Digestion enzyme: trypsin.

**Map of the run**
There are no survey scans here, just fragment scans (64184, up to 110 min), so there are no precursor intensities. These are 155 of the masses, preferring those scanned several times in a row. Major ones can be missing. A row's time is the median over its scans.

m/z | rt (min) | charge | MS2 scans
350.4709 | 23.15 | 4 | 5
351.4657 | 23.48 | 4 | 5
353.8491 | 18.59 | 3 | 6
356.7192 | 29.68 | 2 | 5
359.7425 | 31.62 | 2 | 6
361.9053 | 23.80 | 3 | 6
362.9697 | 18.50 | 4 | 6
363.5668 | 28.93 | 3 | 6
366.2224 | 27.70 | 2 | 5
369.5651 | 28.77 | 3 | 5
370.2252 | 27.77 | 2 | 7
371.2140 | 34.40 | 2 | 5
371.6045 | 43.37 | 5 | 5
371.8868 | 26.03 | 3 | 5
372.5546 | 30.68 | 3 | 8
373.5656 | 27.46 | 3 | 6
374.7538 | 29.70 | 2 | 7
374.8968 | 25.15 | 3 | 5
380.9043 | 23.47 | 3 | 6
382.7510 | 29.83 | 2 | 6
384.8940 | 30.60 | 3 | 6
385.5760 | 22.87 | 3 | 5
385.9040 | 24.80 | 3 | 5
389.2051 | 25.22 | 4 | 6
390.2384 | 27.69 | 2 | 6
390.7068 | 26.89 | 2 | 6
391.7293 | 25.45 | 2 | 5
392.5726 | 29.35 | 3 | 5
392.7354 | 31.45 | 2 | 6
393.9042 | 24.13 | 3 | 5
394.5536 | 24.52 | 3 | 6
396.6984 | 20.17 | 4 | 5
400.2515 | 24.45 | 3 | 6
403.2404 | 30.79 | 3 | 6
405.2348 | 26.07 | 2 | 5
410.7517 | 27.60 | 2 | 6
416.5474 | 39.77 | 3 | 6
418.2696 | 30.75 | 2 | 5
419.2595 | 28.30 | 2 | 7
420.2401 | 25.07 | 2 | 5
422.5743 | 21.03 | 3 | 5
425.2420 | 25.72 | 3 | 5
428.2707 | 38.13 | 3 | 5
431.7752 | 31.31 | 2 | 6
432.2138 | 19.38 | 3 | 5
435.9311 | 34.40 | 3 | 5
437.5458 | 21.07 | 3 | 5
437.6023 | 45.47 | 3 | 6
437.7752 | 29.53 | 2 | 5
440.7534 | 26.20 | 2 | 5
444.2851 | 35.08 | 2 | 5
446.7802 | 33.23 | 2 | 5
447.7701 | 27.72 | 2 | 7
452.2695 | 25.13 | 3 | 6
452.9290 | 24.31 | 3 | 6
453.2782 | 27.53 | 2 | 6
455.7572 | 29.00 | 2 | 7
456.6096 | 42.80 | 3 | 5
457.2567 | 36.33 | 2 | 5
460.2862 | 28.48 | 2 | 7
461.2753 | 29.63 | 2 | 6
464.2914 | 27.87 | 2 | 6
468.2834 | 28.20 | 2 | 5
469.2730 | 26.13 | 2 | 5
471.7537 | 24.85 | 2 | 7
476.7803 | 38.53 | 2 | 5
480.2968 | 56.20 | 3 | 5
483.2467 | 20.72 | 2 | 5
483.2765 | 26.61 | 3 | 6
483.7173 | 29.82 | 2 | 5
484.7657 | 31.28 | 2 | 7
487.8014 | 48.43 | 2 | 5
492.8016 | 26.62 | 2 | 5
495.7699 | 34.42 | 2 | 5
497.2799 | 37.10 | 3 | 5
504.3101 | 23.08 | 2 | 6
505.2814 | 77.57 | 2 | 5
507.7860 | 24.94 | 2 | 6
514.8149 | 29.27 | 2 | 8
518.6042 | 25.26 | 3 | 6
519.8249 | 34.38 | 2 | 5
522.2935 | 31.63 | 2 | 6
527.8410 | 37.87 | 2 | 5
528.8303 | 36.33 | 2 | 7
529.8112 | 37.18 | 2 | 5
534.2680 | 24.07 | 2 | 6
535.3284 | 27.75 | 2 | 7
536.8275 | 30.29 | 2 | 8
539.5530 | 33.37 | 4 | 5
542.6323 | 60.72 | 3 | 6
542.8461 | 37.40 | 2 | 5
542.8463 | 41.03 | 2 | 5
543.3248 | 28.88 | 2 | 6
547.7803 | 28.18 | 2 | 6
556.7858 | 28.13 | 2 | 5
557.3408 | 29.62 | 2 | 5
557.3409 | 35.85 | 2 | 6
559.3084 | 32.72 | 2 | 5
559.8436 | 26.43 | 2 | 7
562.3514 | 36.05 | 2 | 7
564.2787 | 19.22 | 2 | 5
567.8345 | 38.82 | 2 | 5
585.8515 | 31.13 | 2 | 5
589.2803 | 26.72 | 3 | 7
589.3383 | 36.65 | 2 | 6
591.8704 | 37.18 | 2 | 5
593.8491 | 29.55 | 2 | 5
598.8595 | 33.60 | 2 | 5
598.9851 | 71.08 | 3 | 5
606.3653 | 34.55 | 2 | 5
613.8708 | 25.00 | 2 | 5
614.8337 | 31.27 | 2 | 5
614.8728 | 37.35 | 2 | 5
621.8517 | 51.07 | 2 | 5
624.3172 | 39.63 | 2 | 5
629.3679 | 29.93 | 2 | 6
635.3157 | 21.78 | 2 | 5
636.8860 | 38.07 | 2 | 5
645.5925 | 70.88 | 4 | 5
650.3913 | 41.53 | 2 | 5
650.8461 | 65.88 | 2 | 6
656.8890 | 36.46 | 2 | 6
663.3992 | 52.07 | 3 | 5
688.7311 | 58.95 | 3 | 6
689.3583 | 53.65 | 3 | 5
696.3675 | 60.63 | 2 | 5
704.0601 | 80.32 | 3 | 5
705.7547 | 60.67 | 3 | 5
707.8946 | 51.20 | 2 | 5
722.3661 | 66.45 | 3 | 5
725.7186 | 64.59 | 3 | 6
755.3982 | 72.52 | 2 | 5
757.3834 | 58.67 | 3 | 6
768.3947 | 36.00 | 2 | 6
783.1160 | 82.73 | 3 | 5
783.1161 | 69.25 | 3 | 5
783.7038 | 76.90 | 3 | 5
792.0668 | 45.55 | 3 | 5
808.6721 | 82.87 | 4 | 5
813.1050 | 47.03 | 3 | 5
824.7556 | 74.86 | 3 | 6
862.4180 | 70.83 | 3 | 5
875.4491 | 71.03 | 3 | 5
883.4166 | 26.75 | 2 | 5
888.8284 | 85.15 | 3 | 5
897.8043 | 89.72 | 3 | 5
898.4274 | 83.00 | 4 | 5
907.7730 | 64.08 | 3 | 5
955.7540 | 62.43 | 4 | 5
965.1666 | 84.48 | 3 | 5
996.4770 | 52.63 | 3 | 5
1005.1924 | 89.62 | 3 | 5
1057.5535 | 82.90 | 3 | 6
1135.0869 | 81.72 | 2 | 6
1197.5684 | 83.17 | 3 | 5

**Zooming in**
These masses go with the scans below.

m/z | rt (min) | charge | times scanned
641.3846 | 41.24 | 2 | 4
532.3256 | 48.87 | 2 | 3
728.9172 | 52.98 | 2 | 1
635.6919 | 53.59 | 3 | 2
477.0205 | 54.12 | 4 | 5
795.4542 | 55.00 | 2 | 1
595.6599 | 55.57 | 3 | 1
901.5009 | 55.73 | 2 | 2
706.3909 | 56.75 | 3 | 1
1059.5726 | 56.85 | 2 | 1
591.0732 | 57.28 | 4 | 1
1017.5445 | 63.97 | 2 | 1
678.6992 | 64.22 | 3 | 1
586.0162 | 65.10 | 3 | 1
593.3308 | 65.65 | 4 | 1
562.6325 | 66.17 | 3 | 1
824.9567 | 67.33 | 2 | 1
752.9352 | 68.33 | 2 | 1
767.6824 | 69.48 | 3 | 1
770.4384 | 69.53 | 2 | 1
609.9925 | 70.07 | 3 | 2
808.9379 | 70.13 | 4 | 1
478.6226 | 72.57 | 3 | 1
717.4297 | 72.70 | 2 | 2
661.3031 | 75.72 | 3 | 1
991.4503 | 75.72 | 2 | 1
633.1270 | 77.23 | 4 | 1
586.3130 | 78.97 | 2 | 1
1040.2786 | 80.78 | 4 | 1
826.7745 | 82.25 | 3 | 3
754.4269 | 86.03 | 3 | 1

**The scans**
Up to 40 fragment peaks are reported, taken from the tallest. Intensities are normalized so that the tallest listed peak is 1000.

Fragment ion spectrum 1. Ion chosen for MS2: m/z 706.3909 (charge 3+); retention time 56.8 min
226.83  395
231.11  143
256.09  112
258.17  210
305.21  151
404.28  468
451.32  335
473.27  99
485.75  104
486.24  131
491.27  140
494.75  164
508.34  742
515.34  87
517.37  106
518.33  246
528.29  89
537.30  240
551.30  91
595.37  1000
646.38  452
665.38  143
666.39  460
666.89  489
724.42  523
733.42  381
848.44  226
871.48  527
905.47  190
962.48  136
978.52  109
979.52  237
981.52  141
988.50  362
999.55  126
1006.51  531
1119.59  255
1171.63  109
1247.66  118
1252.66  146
What each peak is:
451.32 y_1
508.34 y_2
595.37 y_3
724.42 y_4
871.48 y_5
999.55 y_6
404.28 b_1
518.33 b_2
646.38 b_3
733.42 b_4
981.52 y_6-H2O
491.27 y_6-H2O++
988.50 b_7-NH3
305.21 whole tag
ID: (tmtpro)-VNQSNGTIQFESGK(tmtpro)
P(correct): 90%
Lower-ranked matches: none

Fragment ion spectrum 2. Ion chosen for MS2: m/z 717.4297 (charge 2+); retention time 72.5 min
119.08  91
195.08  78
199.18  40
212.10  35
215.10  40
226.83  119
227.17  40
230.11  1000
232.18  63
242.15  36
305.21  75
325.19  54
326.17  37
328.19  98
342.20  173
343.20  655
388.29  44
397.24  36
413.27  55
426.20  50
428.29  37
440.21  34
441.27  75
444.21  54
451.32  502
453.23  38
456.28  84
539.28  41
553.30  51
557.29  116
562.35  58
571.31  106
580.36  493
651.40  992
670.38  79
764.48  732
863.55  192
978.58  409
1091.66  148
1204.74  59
What each peak is:
451.32 y_1
580.36 y_2
651.40 y_3
764.48 y_4
863.55 y_5
978.58 y_6
1091.66 y_7
1204.74 y_8
230.11 b_2
343.20 b_3
456.28 b_4
571.31 b_5
670.38 b_6
562.35 y_2-H2O
212.10 b_2-H2O
325.19 b_3-H2O
326.17 b_3-NH3
553.30 b_5-H2O
428.29 a_4
199.18 int LI-CO
215.10 int DV
227.17 int LI
242.15 int QL
328.19 int IDV
342.20 int LID
441.27 int LIDV
305.21 whole tag
ID: TQLIDVIAEK(tmtpro)
P(correct): 99%
Lower-ranked matches: none

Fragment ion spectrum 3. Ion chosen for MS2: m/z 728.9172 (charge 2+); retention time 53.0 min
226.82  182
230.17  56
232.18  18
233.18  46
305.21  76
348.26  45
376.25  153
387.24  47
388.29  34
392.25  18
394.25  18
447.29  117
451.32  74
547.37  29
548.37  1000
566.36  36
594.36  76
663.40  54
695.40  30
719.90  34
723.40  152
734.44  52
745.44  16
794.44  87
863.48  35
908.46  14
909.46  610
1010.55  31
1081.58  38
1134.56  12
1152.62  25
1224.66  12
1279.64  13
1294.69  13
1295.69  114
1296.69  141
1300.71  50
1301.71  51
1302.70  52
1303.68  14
What each peak is:
451.32 y_1
548.37 y_2
663.40 y_3
734.44 y_4
863.48 y_5
1010.55 y_6
1081.58 y_7
376.25 b_1
447.29 b_2
594.36 b_3
723.40 b_4
794.44 b_5
909.46 b_6
348.26 a_1
566.36 a_3
695.40 a_4
719.90 p-H2O++
305.21 whole tag
ID: (tmtpro)-AAFEADPK(tmtpro)
P(correct): 99%
Lower-ranked matches: none

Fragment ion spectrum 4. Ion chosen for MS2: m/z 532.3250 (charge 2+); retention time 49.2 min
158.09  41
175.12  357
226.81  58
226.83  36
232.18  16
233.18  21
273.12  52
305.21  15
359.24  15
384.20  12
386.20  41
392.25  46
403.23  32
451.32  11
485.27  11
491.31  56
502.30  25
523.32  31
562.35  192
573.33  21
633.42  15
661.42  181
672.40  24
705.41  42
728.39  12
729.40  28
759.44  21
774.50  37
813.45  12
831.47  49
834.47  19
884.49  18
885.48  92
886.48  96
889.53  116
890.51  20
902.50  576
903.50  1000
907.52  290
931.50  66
What each peak is:
175.12 y_1
403.23 y_3
502.30 y_4
573.33 y_5
672.40 y_6
392.25 b_1
491.31 b_2
562.35 b_3
661.42 b_4
774.50 b_5
889.53 b_6
158.09 y_1-NH3
273.12 y_2-NH3
386.20 y_3-NH3
485.27 y_4-NH3
633.42 a_4
523.32 p-H2O++
305.21 whole tag
ID: (tmtpro)-SVAVLDR
P(correct): 99%
Lower-ranked matches: none

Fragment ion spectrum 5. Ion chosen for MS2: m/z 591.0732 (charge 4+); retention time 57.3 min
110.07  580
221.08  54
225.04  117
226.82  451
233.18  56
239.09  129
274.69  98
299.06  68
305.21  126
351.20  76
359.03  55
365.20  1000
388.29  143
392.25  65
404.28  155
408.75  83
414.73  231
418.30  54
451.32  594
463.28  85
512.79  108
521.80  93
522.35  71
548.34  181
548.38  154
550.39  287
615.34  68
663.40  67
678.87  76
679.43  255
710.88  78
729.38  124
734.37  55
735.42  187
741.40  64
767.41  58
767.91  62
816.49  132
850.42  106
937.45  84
What each peak is:
451.32 y_1
550.39 y_2
679.43 y_3
816.49 y_4
408.75 y_4++
710.88 y_9++
767.41 y_10++
392.25 b_1
463.28 b_2
729.38 b_4
365.20 b_4++
414.73 b_5++
521.80 b_7++
678.87 y_9-CH4SO++
735.42 y_10-CH4SO++
512.79 b_7-H2O++
110.07 imm H
305.21 whole tag
767.91 y_10++ iso1
ID: (tmtpro)-SAEHVLTM(ox)LNEHEVK(tmtpro)
P(correct): 99%
Lower-ranked matches: none

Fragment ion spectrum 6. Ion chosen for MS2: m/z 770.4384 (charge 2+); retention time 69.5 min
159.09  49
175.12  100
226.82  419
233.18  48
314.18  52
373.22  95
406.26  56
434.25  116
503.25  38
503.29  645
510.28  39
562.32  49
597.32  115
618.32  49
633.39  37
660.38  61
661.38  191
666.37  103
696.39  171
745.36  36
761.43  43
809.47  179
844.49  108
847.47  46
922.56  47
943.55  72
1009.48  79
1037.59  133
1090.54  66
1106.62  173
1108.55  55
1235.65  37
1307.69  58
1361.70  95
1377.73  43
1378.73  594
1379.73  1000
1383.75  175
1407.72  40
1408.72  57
What each peak is:
175.12 y_1
503.29 y_5
618.32 y_6
844.49 y_8
943.55 y_9
1106.62 y_10
434.25 b_1
597.32 b_2
696.39 b_3
809.47 b_4
922.56 b_5
1037.59 b_6
314.18 y_3-NH3
406.26 a_1
761.43 p-H2O++
ID: (tmtpro)-EYVLIDTAGVR
P(correct): 99%
Lower-ranked matches: none
Looks chimeric with: (tmtpro)-EAGVWNELVNNDGVHPTR, 3+, precursor 771.06. Ions: y_3 373.22, y_4 510.28, b_3 562.32, b_4 661.38, y_6 666.37, b_5 847.47, y_9 1009.48, b_7 1090.54, y_10 1108.55

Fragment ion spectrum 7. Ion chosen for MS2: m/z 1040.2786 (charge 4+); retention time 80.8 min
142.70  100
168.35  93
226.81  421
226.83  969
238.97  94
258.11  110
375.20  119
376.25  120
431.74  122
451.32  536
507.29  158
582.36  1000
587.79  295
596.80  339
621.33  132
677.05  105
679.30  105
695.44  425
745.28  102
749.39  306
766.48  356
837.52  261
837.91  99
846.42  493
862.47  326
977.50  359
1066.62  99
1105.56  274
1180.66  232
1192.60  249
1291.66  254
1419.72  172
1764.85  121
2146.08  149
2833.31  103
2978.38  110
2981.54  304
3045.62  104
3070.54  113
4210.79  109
What each peak is:
451.32 y_1
582.36 y_2
695.44 y_3
766.48 y_4
837.52 y_5
1066.62 y_7
1180.66 y_8
376.25 b_1
507.29 b_2
621.33 b_3
749.39 b_4
862.47 b_5
977.50 b_6
1105.56 b_7
1192.60 b_8
1291.66 b_9
1419.72 b_10
258.11 int QE
ID: (tmtpro)-AMNQLDQSVQSNAASSEEIAGTAQEINTQAAIMK(tmtpro)
P(correct): 99%
Lower-ranked matches: none

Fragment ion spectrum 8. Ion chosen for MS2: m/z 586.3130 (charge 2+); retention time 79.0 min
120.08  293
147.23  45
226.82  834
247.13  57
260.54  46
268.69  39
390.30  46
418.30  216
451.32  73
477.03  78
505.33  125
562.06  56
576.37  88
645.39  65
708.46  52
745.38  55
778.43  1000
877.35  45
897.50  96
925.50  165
What each peak is:
247.13 y_2
418.30 b_1
505.33 b_2
576.37 b_3
778.43 b_5
925.50 b_6
645.39 b_4-H2O
390.30 a_1
897.50 a_6
120.08 imm F
ID: (tmtpro)-ISASDFLD
P(correct): 80%
Lower-ranked matches: none

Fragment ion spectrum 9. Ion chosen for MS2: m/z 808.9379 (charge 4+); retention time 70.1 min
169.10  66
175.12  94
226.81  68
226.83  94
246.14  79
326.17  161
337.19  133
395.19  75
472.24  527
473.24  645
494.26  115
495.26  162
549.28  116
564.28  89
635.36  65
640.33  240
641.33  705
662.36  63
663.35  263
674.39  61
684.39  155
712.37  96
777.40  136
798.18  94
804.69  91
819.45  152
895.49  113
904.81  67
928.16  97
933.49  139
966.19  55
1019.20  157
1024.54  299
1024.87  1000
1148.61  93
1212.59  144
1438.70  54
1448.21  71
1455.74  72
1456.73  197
What each peak is:
175.12 y_1
1212.59 y_10
933.49 y_16++
819.45 y_19+++
895.49 y_21+++
549.28 b_2
662.36 b_3
777.40 b_4
684.39 b_7++
674.39 b_13+++
928.16 b_20+++
1438.70 y_12-NH3
804.69 p-NH3++++
ID: (tmtpro)-EDLDK(tmtpro)GTPTVISRPESEFTAIYR
P(correct): 90%
Lower-ranked matches: none

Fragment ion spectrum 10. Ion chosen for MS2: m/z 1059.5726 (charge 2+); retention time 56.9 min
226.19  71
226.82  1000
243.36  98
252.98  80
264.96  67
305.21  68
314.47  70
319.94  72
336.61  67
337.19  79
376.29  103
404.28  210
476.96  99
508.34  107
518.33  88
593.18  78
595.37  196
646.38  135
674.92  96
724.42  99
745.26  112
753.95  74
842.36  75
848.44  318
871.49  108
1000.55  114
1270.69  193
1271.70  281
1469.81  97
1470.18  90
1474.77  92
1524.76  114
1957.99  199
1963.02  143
Against scan 1, this peptide measures about 0.98 Da heavier. The peaks in common include scan 1's b_1, b_2, b_3, y_2, y_3, y_4 and y_5.
What each peak is:
508.34 y_2
595.37 y_3
724.42 y_4
871.49 y_5
1270.69 y_9
404.28 b_1
518.33 b_2
646.38 b_3
848.44 b_5
376.29 a_1
305.21 whole tag
1271.70 y_9 iso1
ID: (tmtpro)-VNQSN(deam)GTIQFESGK(tmtpro)
P(correct): 90%
Lower-ranked matches: none

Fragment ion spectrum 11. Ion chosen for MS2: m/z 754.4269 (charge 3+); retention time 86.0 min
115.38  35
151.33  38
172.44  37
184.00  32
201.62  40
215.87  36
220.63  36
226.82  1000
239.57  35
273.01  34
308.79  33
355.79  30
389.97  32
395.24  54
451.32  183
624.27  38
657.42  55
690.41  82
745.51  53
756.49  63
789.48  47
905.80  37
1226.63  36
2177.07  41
What each peak is: no assignments
ID: unassigned

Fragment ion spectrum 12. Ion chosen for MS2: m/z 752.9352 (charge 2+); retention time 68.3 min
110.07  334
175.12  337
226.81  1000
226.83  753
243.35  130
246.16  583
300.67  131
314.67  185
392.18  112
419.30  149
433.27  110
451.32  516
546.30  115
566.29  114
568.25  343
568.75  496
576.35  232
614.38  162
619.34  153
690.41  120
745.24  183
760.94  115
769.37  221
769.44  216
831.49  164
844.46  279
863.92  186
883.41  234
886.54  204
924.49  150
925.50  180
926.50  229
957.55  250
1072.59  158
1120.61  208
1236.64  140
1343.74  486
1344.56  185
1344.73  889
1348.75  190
What each peak is:
175.12 y_1
246.16 y_2
886.54 y_8
1072.59 y_10
433.27 b_1
619.34 b_3
831.49 b_5
ID: (tmtpro)-QADIVLLSDAR
P(correct): 99%
Lower-ranked matches: none
Looks chimeric with: (tmtpro)-DYADNHDYINALANSVR, 3+, precursor 752.37. Ions: y_5 546.30, b_4 769.37, y_8 844.46, b_5 883.41, y_9 957.55, y_10 1120.61

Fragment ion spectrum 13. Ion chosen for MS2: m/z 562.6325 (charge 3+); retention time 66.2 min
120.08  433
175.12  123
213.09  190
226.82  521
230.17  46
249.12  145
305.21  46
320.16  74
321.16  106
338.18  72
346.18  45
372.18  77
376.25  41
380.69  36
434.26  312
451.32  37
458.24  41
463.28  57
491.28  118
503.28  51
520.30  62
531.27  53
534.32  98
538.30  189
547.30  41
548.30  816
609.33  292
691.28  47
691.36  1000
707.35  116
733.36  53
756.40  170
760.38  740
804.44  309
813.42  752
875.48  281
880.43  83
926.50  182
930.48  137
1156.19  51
What each peak is:
175.12 y_1
338.18 y_2
538.30 y_4
609.33 y_5
756.40 y_6
813.42 y_7
926.50 y_8
434.26 b_1
548.30 b_2
760.38 b_4
930.48 b_6
321.16 y_2-NH3
531.27 b_2-NH3
520.30 a_2
213.09 int PD
320.16 int FAT
120.08 imm F
305.21 whole tag
ID: (tmtpro)-ENPDIGFATVYR
P(correct): 99%
Lower-ranked matches: none

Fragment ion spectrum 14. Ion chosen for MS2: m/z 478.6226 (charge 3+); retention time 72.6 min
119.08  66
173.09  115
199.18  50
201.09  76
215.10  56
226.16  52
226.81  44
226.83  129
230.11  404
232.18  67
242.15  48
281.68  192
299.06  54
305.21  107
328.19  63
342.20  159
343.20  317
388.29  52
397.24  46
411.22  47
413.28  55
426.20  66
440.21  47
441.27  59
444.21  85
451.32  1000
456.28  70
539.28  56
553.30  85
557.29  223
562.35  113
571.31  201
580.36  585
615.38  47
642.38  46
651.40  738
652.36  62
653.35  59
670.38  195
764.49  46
The same neutral mass as scan 2, in a different charge state and at about the same time. The peaks in common include scan 2's b_3, b_4, b_5, b_6, y_1, y_2, y_3 and y_4.
What each peak is:
451.32 y_1
226.16 y_1++
580.36 y_2
651.40 y_3
764.49 y_4
230.11 b_2
343.20 b_3
456.28 b_4
571.31 b_5
670.38 b_6
562.35 y_2-H2O
281.68 y_2-H2O++
553.30 b_5-H2O
652.36 b_6-H2O
653.35 b_6-NH3
642.38 a_6
173.09 int AE-CO
201.09 int AE
215.10 int DV
242.15 int QL
328.19 int IDV
342.20 int LID
441.27 int LIDV
305.21 whole tag
ID: TQLIDVIAEK(tmtpro)
P(correct): 99%
Lower-ranked matches: none

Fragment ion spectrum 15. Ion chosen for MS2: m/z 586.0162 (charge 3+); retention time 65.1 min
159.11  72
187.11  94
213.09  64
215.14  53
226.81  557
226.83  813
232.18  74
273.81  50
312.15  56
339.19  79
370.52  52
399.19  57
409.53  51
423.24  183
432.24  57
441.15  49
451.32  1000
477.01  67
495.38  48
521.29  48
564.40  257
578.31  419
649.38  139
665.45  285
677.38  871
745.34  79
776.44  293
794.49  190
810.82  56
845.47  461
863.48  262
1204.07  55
What each peak is:
451.32 y_1
564.40 y_2
665.45 y_3
794.49 y_4
521.29 b_2
578.31 b_3
677.38 b_4
776.44 b_5
863.48 b_6
845.47 b_6-H2O
649.38 a_4
159.11 int VS-CO
187.11 int VS
215.14 int TL
ID: (tmtpro)-SEGVVSVETLK(tmtpro)
P(correct): 99%
Lower-ranked matches: none

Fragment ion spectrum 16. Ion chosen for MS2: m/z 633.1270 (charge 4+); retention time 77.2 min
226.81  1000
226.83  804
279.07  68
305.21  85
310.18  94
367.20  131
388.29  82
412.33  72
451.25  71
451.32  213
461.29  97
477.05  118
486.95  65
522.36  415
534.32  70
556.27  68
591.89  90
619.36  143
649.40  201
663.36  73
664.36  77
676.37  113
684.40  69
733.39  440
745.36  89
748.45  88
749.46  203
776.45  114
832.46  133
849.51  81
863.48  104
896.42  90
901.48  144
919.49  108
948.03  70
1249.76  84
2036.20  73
What each peak is:
451.32 y_1
522.36 y_2
591.89 y_5++
649.40 y_6++
749.46 y_8++
849.51 y_10++
619.36 b_2
676.37 b_3
733.39 b_4
832.46 b_5
919.49 b_6
948.03 b_12++
901.48 b_6-H2O
663.36 int DK(tmtpro)D
748.45 int SLDK(tmtpro)
776.45 int LDK(tmtpro)D
305.21 whole tag
ID: (tmtpro)-WQGGVSLSLDK(tmtpro)DIAK(tmtpro)
P(correct): 99%
Lower-ranked matches: none

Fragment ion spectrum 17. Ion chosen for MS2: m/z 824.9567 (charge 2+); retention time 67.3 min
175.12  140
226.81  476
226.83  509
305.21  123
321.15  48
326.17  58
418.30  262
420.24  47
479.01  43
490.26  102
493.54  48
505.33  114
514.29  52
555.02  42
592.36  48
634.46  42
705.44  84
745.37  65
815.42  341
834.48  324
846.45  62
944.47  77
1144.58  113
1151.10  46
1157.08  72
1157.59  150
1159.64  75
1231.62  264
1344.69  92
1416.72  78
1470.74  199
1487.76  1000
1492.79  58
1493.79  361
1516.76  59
What each peak is:
175.12 y_1
490.26 y_4
815.42 y_7
944.47 y_8
1144.58 y_10
1231.62 y_11
418.30 b_1
505.33 b_2
592.36 b_3
705.44 b_4
834.48 b_5
1159.64 b_8
326.17 int EPV
305.21 whole tag
ID: (tmtpro)-LSSLEPVEVSER
P(correct): 99%
Lower-ranked matches: none

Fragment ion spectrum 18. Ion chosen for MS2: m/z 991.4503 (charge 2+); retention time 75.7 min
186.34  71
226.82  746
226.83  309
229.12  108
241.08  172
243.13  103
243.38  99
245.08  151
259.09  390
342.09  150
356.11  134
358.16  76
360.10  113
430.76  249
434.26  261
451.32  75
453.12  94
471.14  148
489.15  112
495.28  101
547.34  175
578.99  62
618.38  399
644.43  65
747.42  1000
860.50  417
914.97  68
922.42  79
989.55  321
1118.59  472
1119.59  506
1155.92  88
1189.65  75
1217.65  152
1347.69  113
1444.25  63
What each peak is:
434.26 b_1
547.34 b_2
618.38 b_3
747.42 b_4
860.50 b_5
989.55 b_6
1118.59 b_7
1217.65 b_8
259.09 y_2-H2O
489.15 y_4-H2O
229.12 int EV
243.13 int EL
245.08 int ED
342.09 int EDD-H2O
358.16 int EEV
360.10 int EDD
1119.59 b_7 iso1
ID: (tmtpro)-ELAELEEVEEDDEE
P(correct): 99%
Lower-ranked matches: none

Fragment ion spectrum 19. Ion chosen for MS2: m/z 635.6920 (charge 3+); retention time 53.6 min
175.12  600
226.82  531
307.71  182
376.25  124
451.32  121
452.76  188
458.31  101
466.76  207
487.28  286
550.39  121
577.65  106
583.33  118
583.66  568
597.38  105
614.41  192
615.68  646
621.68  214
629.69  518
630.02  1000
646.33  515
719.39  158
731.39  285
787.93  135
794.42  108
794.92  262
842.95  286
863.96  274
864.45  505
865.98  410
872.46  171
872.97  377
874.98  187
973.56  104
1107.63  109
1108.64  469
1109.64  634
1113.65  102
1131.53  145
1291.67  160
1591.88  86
What each peak is:
175.12 y_1
614.41 y_5
307.71 y_5++
973.56 y_8
487.28 y_8++
466.76 b_5++
1291.67 b_8
646.33 b_8++
731.39 b_10++
787.93 b_11++
865.98 b_12++
597.38 y_5-NH3
629.69 p-H2O+++
630.02 p-NH3+++
ID: (tmtpro)-VRENEPFDVALRR
P(correct): 90%
Lower-ranked matches: none

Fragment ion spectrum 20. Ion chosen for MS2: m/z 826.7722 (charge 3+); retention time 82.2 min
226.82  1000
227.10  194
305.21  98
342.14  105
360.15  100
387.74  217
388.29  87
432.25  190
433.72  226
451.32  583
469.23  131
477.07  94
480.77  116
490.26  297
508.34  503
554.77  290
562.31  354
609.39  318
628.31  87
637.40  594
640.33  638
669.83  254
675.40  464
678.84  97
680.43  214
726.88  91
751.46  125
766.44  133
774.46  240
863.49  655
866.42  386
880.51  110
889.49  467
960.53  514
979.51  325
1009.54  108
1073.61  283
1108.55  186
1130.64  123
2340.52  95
What each peak is:
451.32 y_1
637.40 y_2
766.44 y_3
863.49 y_4
432.25 y_4++
562.31 b_3
675.40 b_4
774.46 b_5
889.49 b_6
960.53 b_7
1073.61 b_8
1130.64 b_9
227.10 int PE
305.21 whole tag
ID: (tmtpro)-AADLVDALGQENNPEWK(tmtpro)
P(correct): 90%
Lower-ranked matches: none

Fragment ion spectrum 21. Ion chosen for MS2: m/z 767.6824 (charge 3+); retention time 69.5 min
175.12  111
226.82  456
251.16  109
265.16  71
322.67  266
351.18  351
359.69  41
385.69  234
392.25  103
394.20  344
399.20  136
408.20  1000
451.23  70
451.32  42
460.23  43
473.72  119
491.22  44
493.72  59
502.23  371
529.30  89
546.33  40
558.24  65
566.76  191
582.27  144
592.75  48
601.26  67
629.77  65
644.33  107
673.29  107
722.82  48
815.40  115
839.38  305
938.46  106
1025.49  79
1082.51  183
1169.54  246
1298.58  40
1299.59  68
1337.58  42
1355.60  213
What each peak is:
175.12 y_1
451.23 y_3
582.27 y_4
839.38 y_6
938.46 y_7
1025.49 y_8
1082.51 y_9
1169.54 y_10
1298.58 y_11
1355.60 y_12
392.25 b_1
529.30 b_2
265.16 b_2++
644.33 b_3
322.67 b_3++
351.18 b_4++
815.40 b_5
408.20 b_5++
473.72 b_6++
502.23 b_7++
566.76 b_8++
1337.58 y_12-H2O
399.20 b_5-H2O++
493.72 b_7-NH3++
558.24 b_8-NH3++
601.26 b_9-H2O++
629.77 b_10-H2O++
673.29 b_11-H2O++
722.82 b_12-H2O++
ID: (tmtpro)-SHDGNMGESGSVAWMFER
P(correct): 99%
Lower-ranked matches: none

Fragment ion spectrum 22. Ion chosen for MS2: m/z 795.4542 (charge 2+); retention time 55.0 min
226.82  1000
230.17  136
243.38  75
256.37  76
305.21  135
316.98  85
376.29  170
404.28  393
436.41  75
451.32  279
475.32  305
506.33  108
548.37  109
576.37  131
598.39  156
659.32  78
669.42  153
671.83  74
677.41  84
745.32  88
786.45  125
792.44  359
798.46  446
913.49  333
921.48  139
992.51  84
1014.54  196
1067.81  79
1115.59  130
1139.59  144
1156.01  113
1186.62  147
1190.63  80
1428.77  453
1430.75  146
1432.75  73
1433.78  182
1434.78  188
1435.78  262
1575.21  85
What each peak is:
451.32 y_1
598.39 y_2
669.42 y_3
798.46 y_4
1014.54 y_6
576.37 b_3
792.44 b_5
921.48 b_6
1139.59 b_8
548.37 a_3
786.45 p-H2O++
305.21 whole tag
ID: (tmtpro)-ALSSEEAFK(tmtpro)
P(correct): 80%
Lower-ranked matches: none

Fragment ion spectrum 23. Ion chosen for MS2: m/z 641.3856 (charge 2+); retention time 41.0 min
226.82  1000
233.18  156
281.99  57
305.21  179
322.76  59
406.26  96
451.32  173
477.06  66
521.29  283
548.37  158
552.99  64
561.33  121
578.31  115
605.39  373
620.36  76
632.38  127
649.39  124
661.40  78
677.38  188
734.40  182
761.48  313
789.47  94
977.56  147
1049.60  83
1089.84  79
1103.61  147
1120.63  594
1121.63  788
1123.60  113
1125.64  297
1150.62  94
What each peak is:
451.32 y_1
548.37 y_2
605.39 y_3
761.48 y_5
406.26 b_1
521.29 b_2
578.31 b_3
677.38 b_4
734.40 b_5
649.39 a_4
632.38 p-H2O++
305.21 whole tag
ID: (tmtpro)-TN(deam)GVGPK(tmtpro)
P(correct): 99%
Lower-ranked matches: none

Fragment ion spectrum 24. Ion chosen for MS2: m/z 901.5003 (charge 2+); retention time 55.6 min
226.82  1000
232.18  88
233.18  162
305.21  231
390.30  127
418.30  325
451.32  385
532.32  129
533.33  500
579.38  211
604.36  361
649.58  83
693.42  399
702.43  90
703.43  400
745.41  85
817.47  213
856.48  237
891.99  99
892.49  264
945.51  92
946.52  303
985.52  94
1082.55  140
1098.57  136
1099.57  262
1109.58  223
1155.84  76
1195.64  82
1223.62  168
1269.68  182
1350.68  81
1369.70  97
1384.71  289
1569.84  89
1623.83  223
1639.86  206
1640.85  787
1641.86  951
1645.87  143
What each peak is:
451.32 y_1
579.38 y_2
693.42 y_3
856.48 y_4
985.52 y_5
1099.57 y_6
1269.68 y_8
1384.71 y_9
418.30 b_1
533.33 b_2
604.36 b_3
703.43 b_4
817.47 b_5
946.52 b_6
1109.58 b_7
1223.62 b_8
1082.55 y_6-NH3
390.30 a_1
892.49 p-H2O++
305.21 whole tag
ID: (tmtpro)-IDAVNEYNQK(tmtpro)
P(correct): 99%
Lower-ranked matches: none

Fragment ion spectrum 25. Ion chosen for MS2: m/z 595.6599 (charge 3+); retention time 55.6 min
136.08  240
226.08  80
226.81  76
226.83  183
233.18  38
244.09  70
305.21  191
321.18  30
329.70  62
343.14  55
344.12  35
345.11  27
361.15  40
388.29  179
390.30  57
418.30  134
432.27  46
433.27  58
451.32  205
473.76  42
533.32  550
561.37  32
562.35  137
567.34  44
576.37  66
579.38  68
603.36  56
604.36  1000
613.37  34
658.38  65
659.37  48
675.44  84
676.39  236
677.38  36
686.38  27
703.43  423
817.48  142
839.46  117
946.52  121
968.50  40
Relative to scan 24, this peptide measures about 17.03 Da lighter. Recurring here: that scan's b_1, b_2, b_3, b_4, b_5, b_6, y_1 and y_2. Shifted by that mass: that scan's y_3 to 676.39, y_4 to 839.46, y_5 to 968.50.
What each peak is:
451.32 y_1
579.38 y_2
676.39 y_3
839.46 y_4
968.50 y_5
418.30 b_1
533.32 b_2
604.36 b_3
703.43 b_4
817.48 b_5
946.52 b_6
561.37 y_2-H2O
562.35 y_2-NH3
658.38 y_3-H2O
659.37 y_3-NH3
390.30 a_1
576.37 a_3
675.44 a_4
226.08 int N(-nh3)Q
244.09 int NE
136.08 imm Y
305.21 whole tag
ID: (tmtpro)-IDAVNEYN(-nh3)QK(tmtpro)
P(correct): 75%
Lower-ranked matches: none

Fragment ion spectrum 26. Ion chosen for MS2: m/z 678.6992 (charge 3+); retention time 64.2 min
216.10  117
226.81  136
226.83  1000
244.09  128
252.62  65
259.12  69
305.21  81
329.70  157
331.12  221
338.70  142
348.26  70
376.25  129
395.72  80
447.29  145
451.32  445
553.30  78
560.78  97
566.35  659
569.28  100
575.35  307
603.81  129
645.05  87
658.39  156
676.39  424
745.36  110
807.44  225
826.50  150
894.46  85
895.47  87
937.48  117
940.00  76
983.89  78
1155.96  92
What each peak is:
451.32 y_1
566.35 y_2
826.50 y_4
376.25 b_1
447.29 b_2
575.35 b_3
676.39 b_4
807.44 b_5
894.46 b_6
658.39 b_4-H2O
348.26 a_1
216.10 int SQ
244.09 int QD
331.12 int SQD
305.21 whole tag
895.47 b_6 iso1
ID: (tmtpro)-AAQTMSQDAFIDK(tmtpro)
P(correct): 99%
Lower-ranked matches: none

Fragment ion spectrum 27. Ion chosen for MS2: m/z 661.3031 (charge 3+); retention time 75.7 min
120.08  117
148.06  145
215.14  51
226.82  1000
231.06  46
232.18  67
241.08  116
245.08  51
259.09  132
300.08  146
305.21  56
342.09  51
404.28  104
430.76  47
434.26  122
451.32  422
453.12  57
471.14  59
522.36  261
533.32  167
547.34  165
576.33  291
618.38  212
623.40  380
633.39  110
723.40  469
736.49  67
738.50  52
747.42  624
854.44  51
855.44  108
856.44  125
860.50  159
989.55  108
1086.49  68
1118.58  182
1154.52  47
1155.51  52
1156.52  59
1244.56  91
The same neutral mass as scan 18, at another charge and at about the same time. The peaks in common include that scan's b_1, b_2, b_3, b_4, b_5, b_6 and b_7.
What each peak is:
148.06 y_1
434.26 b_1
547.34 b_2
618.38 b_3
747.42 b_4
860.50 b_5
989.55 b_6
1118.58 b_7
259.09 y_2-H2O
305.21 whole tag
ID: (tmtpro)-ELAELEEVEEDDEE
P(correct): 99%
Lower-ranked matches: none

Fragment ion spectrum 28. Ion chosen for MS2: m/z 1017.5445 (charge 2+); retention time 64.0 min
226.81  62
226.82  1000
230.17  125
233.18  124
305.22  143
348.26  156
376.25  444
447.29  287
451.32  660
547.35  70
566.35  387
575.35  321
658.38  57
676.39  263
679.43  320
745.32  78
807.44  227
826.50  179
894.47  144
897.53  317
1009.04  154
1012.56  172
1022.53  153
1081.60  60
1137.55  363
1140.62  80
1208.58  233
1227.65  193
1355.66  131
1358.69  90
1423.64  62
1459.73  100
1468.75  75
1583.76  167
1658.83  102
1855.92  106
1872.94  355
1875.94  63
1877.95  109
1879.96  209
Same neutral mass as scan 26, at another charge and at about the same time. Recurring here: scan 26's b_2, b_3, b_4, b_5, b_6, y_1, y_2 and y_4.
What each peak is:
451.32 y_1
566.35 y_2
679.43 y_3
826.50 y_4
897.53 y_5
1012.56 y_6
1140.62 y_7
1227.65 y_8
1358.69 y_9
1459.73 y_10
1658.83 y_12
376.25 b_1
447.29 b_2
575.35 b_3
676.39 b_4
807.44 b_5
894.47 b_6
1022.53 b_7
1137.55 b_8
1208.58 b_9
1355.66 b_10
1468.75 b_11
1583.76 b_12
658.38 b_4-H2O
348.26 a_1
547.35 a_3
1009.04 p-NH3++
305.22 whole tag
ID: (tmtpro)-AAQTMSQDAFIDK(tmtpro)
P(correct): 99%
Lower-ranked matches: none

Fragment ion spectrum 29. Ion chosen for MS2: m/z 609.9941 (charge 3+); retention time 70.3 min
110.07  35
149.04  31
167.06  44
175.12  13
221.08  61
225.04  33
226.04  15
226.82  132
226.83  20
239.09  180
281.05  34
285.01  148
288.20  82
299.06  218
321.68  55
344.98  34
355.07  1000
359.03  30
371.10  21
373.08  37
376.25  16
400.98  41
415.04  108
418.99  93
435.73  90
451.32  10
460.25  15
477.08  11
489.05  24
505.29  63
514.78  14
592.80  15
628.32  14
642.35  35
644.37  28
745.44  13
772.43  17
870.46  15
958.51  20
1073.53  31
What each peak is:
175.12 y_1
288.20 y_2
460.25 y_4
644.37 y_6
772.43 y_7
958.51 y_8
1073.53 y_9
376.25 b_1
505.29 b_2
642.35 b_3
321.68 b_3++
870.46 b_5
435.73 b_5++
592.80 b_7++
628.32 b_8++
110.07 imm H
ID: (tmtpro)-AEHIDWQAIGDIR
P(correct): 99%
Lower-ranked matches: none

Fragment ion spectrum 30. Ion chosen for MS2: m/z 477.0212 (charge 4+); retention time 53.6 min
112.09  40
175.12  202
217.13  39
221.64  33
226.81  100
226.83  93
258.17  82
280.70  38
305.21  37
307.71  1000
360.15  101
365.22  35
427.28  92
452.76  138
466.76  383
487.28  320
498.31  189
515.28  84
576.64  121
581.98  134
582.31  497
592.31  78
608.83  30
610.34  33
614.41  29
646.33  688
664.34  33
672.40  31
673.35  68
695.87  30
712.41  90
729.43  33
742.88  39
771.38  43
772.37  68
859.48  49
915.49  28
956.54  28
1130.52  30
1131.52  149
The same neutral mass as scan 19, at another charge and at about the same time. The peaks in common include scan 19's b_5++, b_8++, y_1, y_5, y_5++ and y_8++.
What each peak is:
175.12 y_1
258.17 y_4++
614.41 y_5
307.71 y_5++
729.43 y_6
365.22 y_6++
487.28 y_8++
608.83 y_10++
673.35 y_11++
280.70 b_2++
466.76 b_5++
515.28 b_6++
646.33 b_8++
695.87 b_9++
427.28 y_3-NH3
498.31 y_4-NH3
712.41 y_6-NH3
859.48 y_7-NH3
956.54 y_8-NH3
664.34 y_11-H2O++
742.88 y_12-NH3++
672.40 b_3-NH3
915.49 b_5-NH3
360.15 int PFD
112.09 imm R-NH3
305.21 whole tag
ID: (tmtpro)-VRENEPFDVALRR
P(correct): 99%
Lower-ranked matches: none

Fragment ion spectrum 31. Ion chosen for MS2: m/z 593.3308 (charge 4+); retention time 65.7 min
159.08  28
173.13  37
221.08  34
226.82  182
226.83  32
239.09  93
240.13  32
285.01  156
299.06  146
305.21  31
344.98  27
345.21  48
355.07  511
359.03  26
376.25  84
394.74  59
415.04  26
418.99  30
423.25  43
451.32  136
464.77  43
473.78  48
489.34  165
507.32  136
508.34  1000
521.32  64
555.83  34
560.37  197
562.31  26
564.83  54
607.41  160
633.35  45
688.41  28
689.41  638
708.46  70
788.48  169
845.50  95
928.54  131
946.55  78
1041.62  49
What each peak is:
451.32 y_1
508.34 y_2
607.41 y_3
708.46 y_4
376.25 b_1
489.34 b_2
560.37 b_3
689.41 b_4
788.48 b_5
845.50 b_6
946.55 b_7
928.54 b_7-H2O
1041.62 b_8-H2O
159.08 int GT
305.21 whole tag
ID: (tmtpro)-AIAQ(deam)VGTISANSDETVGK(tmtpro)
P(correct): 99%
Lower-ranked matches: none

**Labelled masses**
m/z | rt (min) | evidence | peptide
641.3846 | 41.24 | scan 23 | (tmtpro)-TN(deam)GVGPK(tmtpro)
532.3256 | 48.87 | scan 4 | (tmtpro)-SVAVLDR
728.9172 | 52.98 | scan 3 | (tmtpro)-AAFEADPK(tmtpro)
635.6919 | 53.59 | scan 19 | (tmtpro)-VRENEPFDVALRR
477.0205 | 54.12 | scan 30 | (tmtpro)-VRENEPFDVALRR
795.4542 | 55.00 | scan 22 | (tmtpro)-ALSSEEAFK(tmtpro) (uncertain)
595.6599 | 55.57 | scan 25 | (tmtpro)-IDAVNEYN(-nh3)QK(tmtpro) (uncertain)
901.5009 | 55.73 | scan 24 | (tmtpro)-IDAVNEYNQK(tmtpro)
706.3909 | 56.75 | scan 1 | (tmtpro)-VNQSNGTIQFESGK(tmtpro)
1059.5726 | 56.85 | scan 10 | (tmtpro)-VNQSN(deam)GTIQFESGK(tmtpro)
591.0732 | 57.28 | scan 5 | (tmtpro)-SAEHVLTM(ox)LNEHEVK(tmtpro)
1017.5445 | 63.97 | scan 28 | (tmtpro)-AAQTMSQDAFIDK(tmtpro)
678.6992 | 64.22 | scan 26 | (tmtpro)-AAQTMSQDAFIDK(tmtpro)
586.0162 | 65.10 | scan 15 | (tmtpro)-SEGVVSVETLK(tmtpro)
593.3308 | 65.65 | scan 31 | (tmtpro)-AIAQ(deam)VGTISANSDETVGK(tmtpro)
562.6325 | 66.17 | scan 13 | (tmtpro)-ENPDIGFATVYR
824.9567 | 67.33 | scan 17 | (tmtpro)-LSSLEPVEVSER
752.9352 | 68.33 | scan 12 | (tmtpro)-QADIVLLSDAR
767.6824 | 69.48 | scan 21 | (tmtpro)-SHDGNMGESGSVAWMFER
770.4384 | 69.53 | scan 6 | (tmtpro)-EYVLIDTAGVR
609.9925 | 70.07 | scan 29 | (tmtpro)-AEHIDWQAIGDIR
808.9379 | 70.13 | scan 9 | (tmtpro)-EDLDK(tmtpro)GTPTVISRPESEFTAIYR
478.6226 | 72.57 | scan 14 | TQLIDVIAEK(tmtpro)
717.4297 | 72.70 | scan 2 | TQLIDVIAEK(tmtpro)
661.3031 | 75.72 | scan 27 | (tmtpro)-ELAELEEVEEDDEE
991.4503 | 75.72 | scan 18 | (tmtpro)-ELAELEEVEEDDEE
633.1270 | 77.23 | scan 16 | (tmtpro)-WQGGVSLSLDK(tmtpro)DIAK(tmtpro)
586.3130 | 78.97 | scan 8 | (tmtpro)-ISASDFLD (uncertain)
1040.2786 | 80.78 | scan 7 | (tmtpro)-AMNQLDQSVQSNAASSEEIAGTAQEINTQAAIMK(tmtpro)
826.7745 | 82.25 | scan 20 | (tmtpro)-AADLVDALGQENNPEWK(tmtpro)
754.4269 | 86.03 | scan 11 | not assigned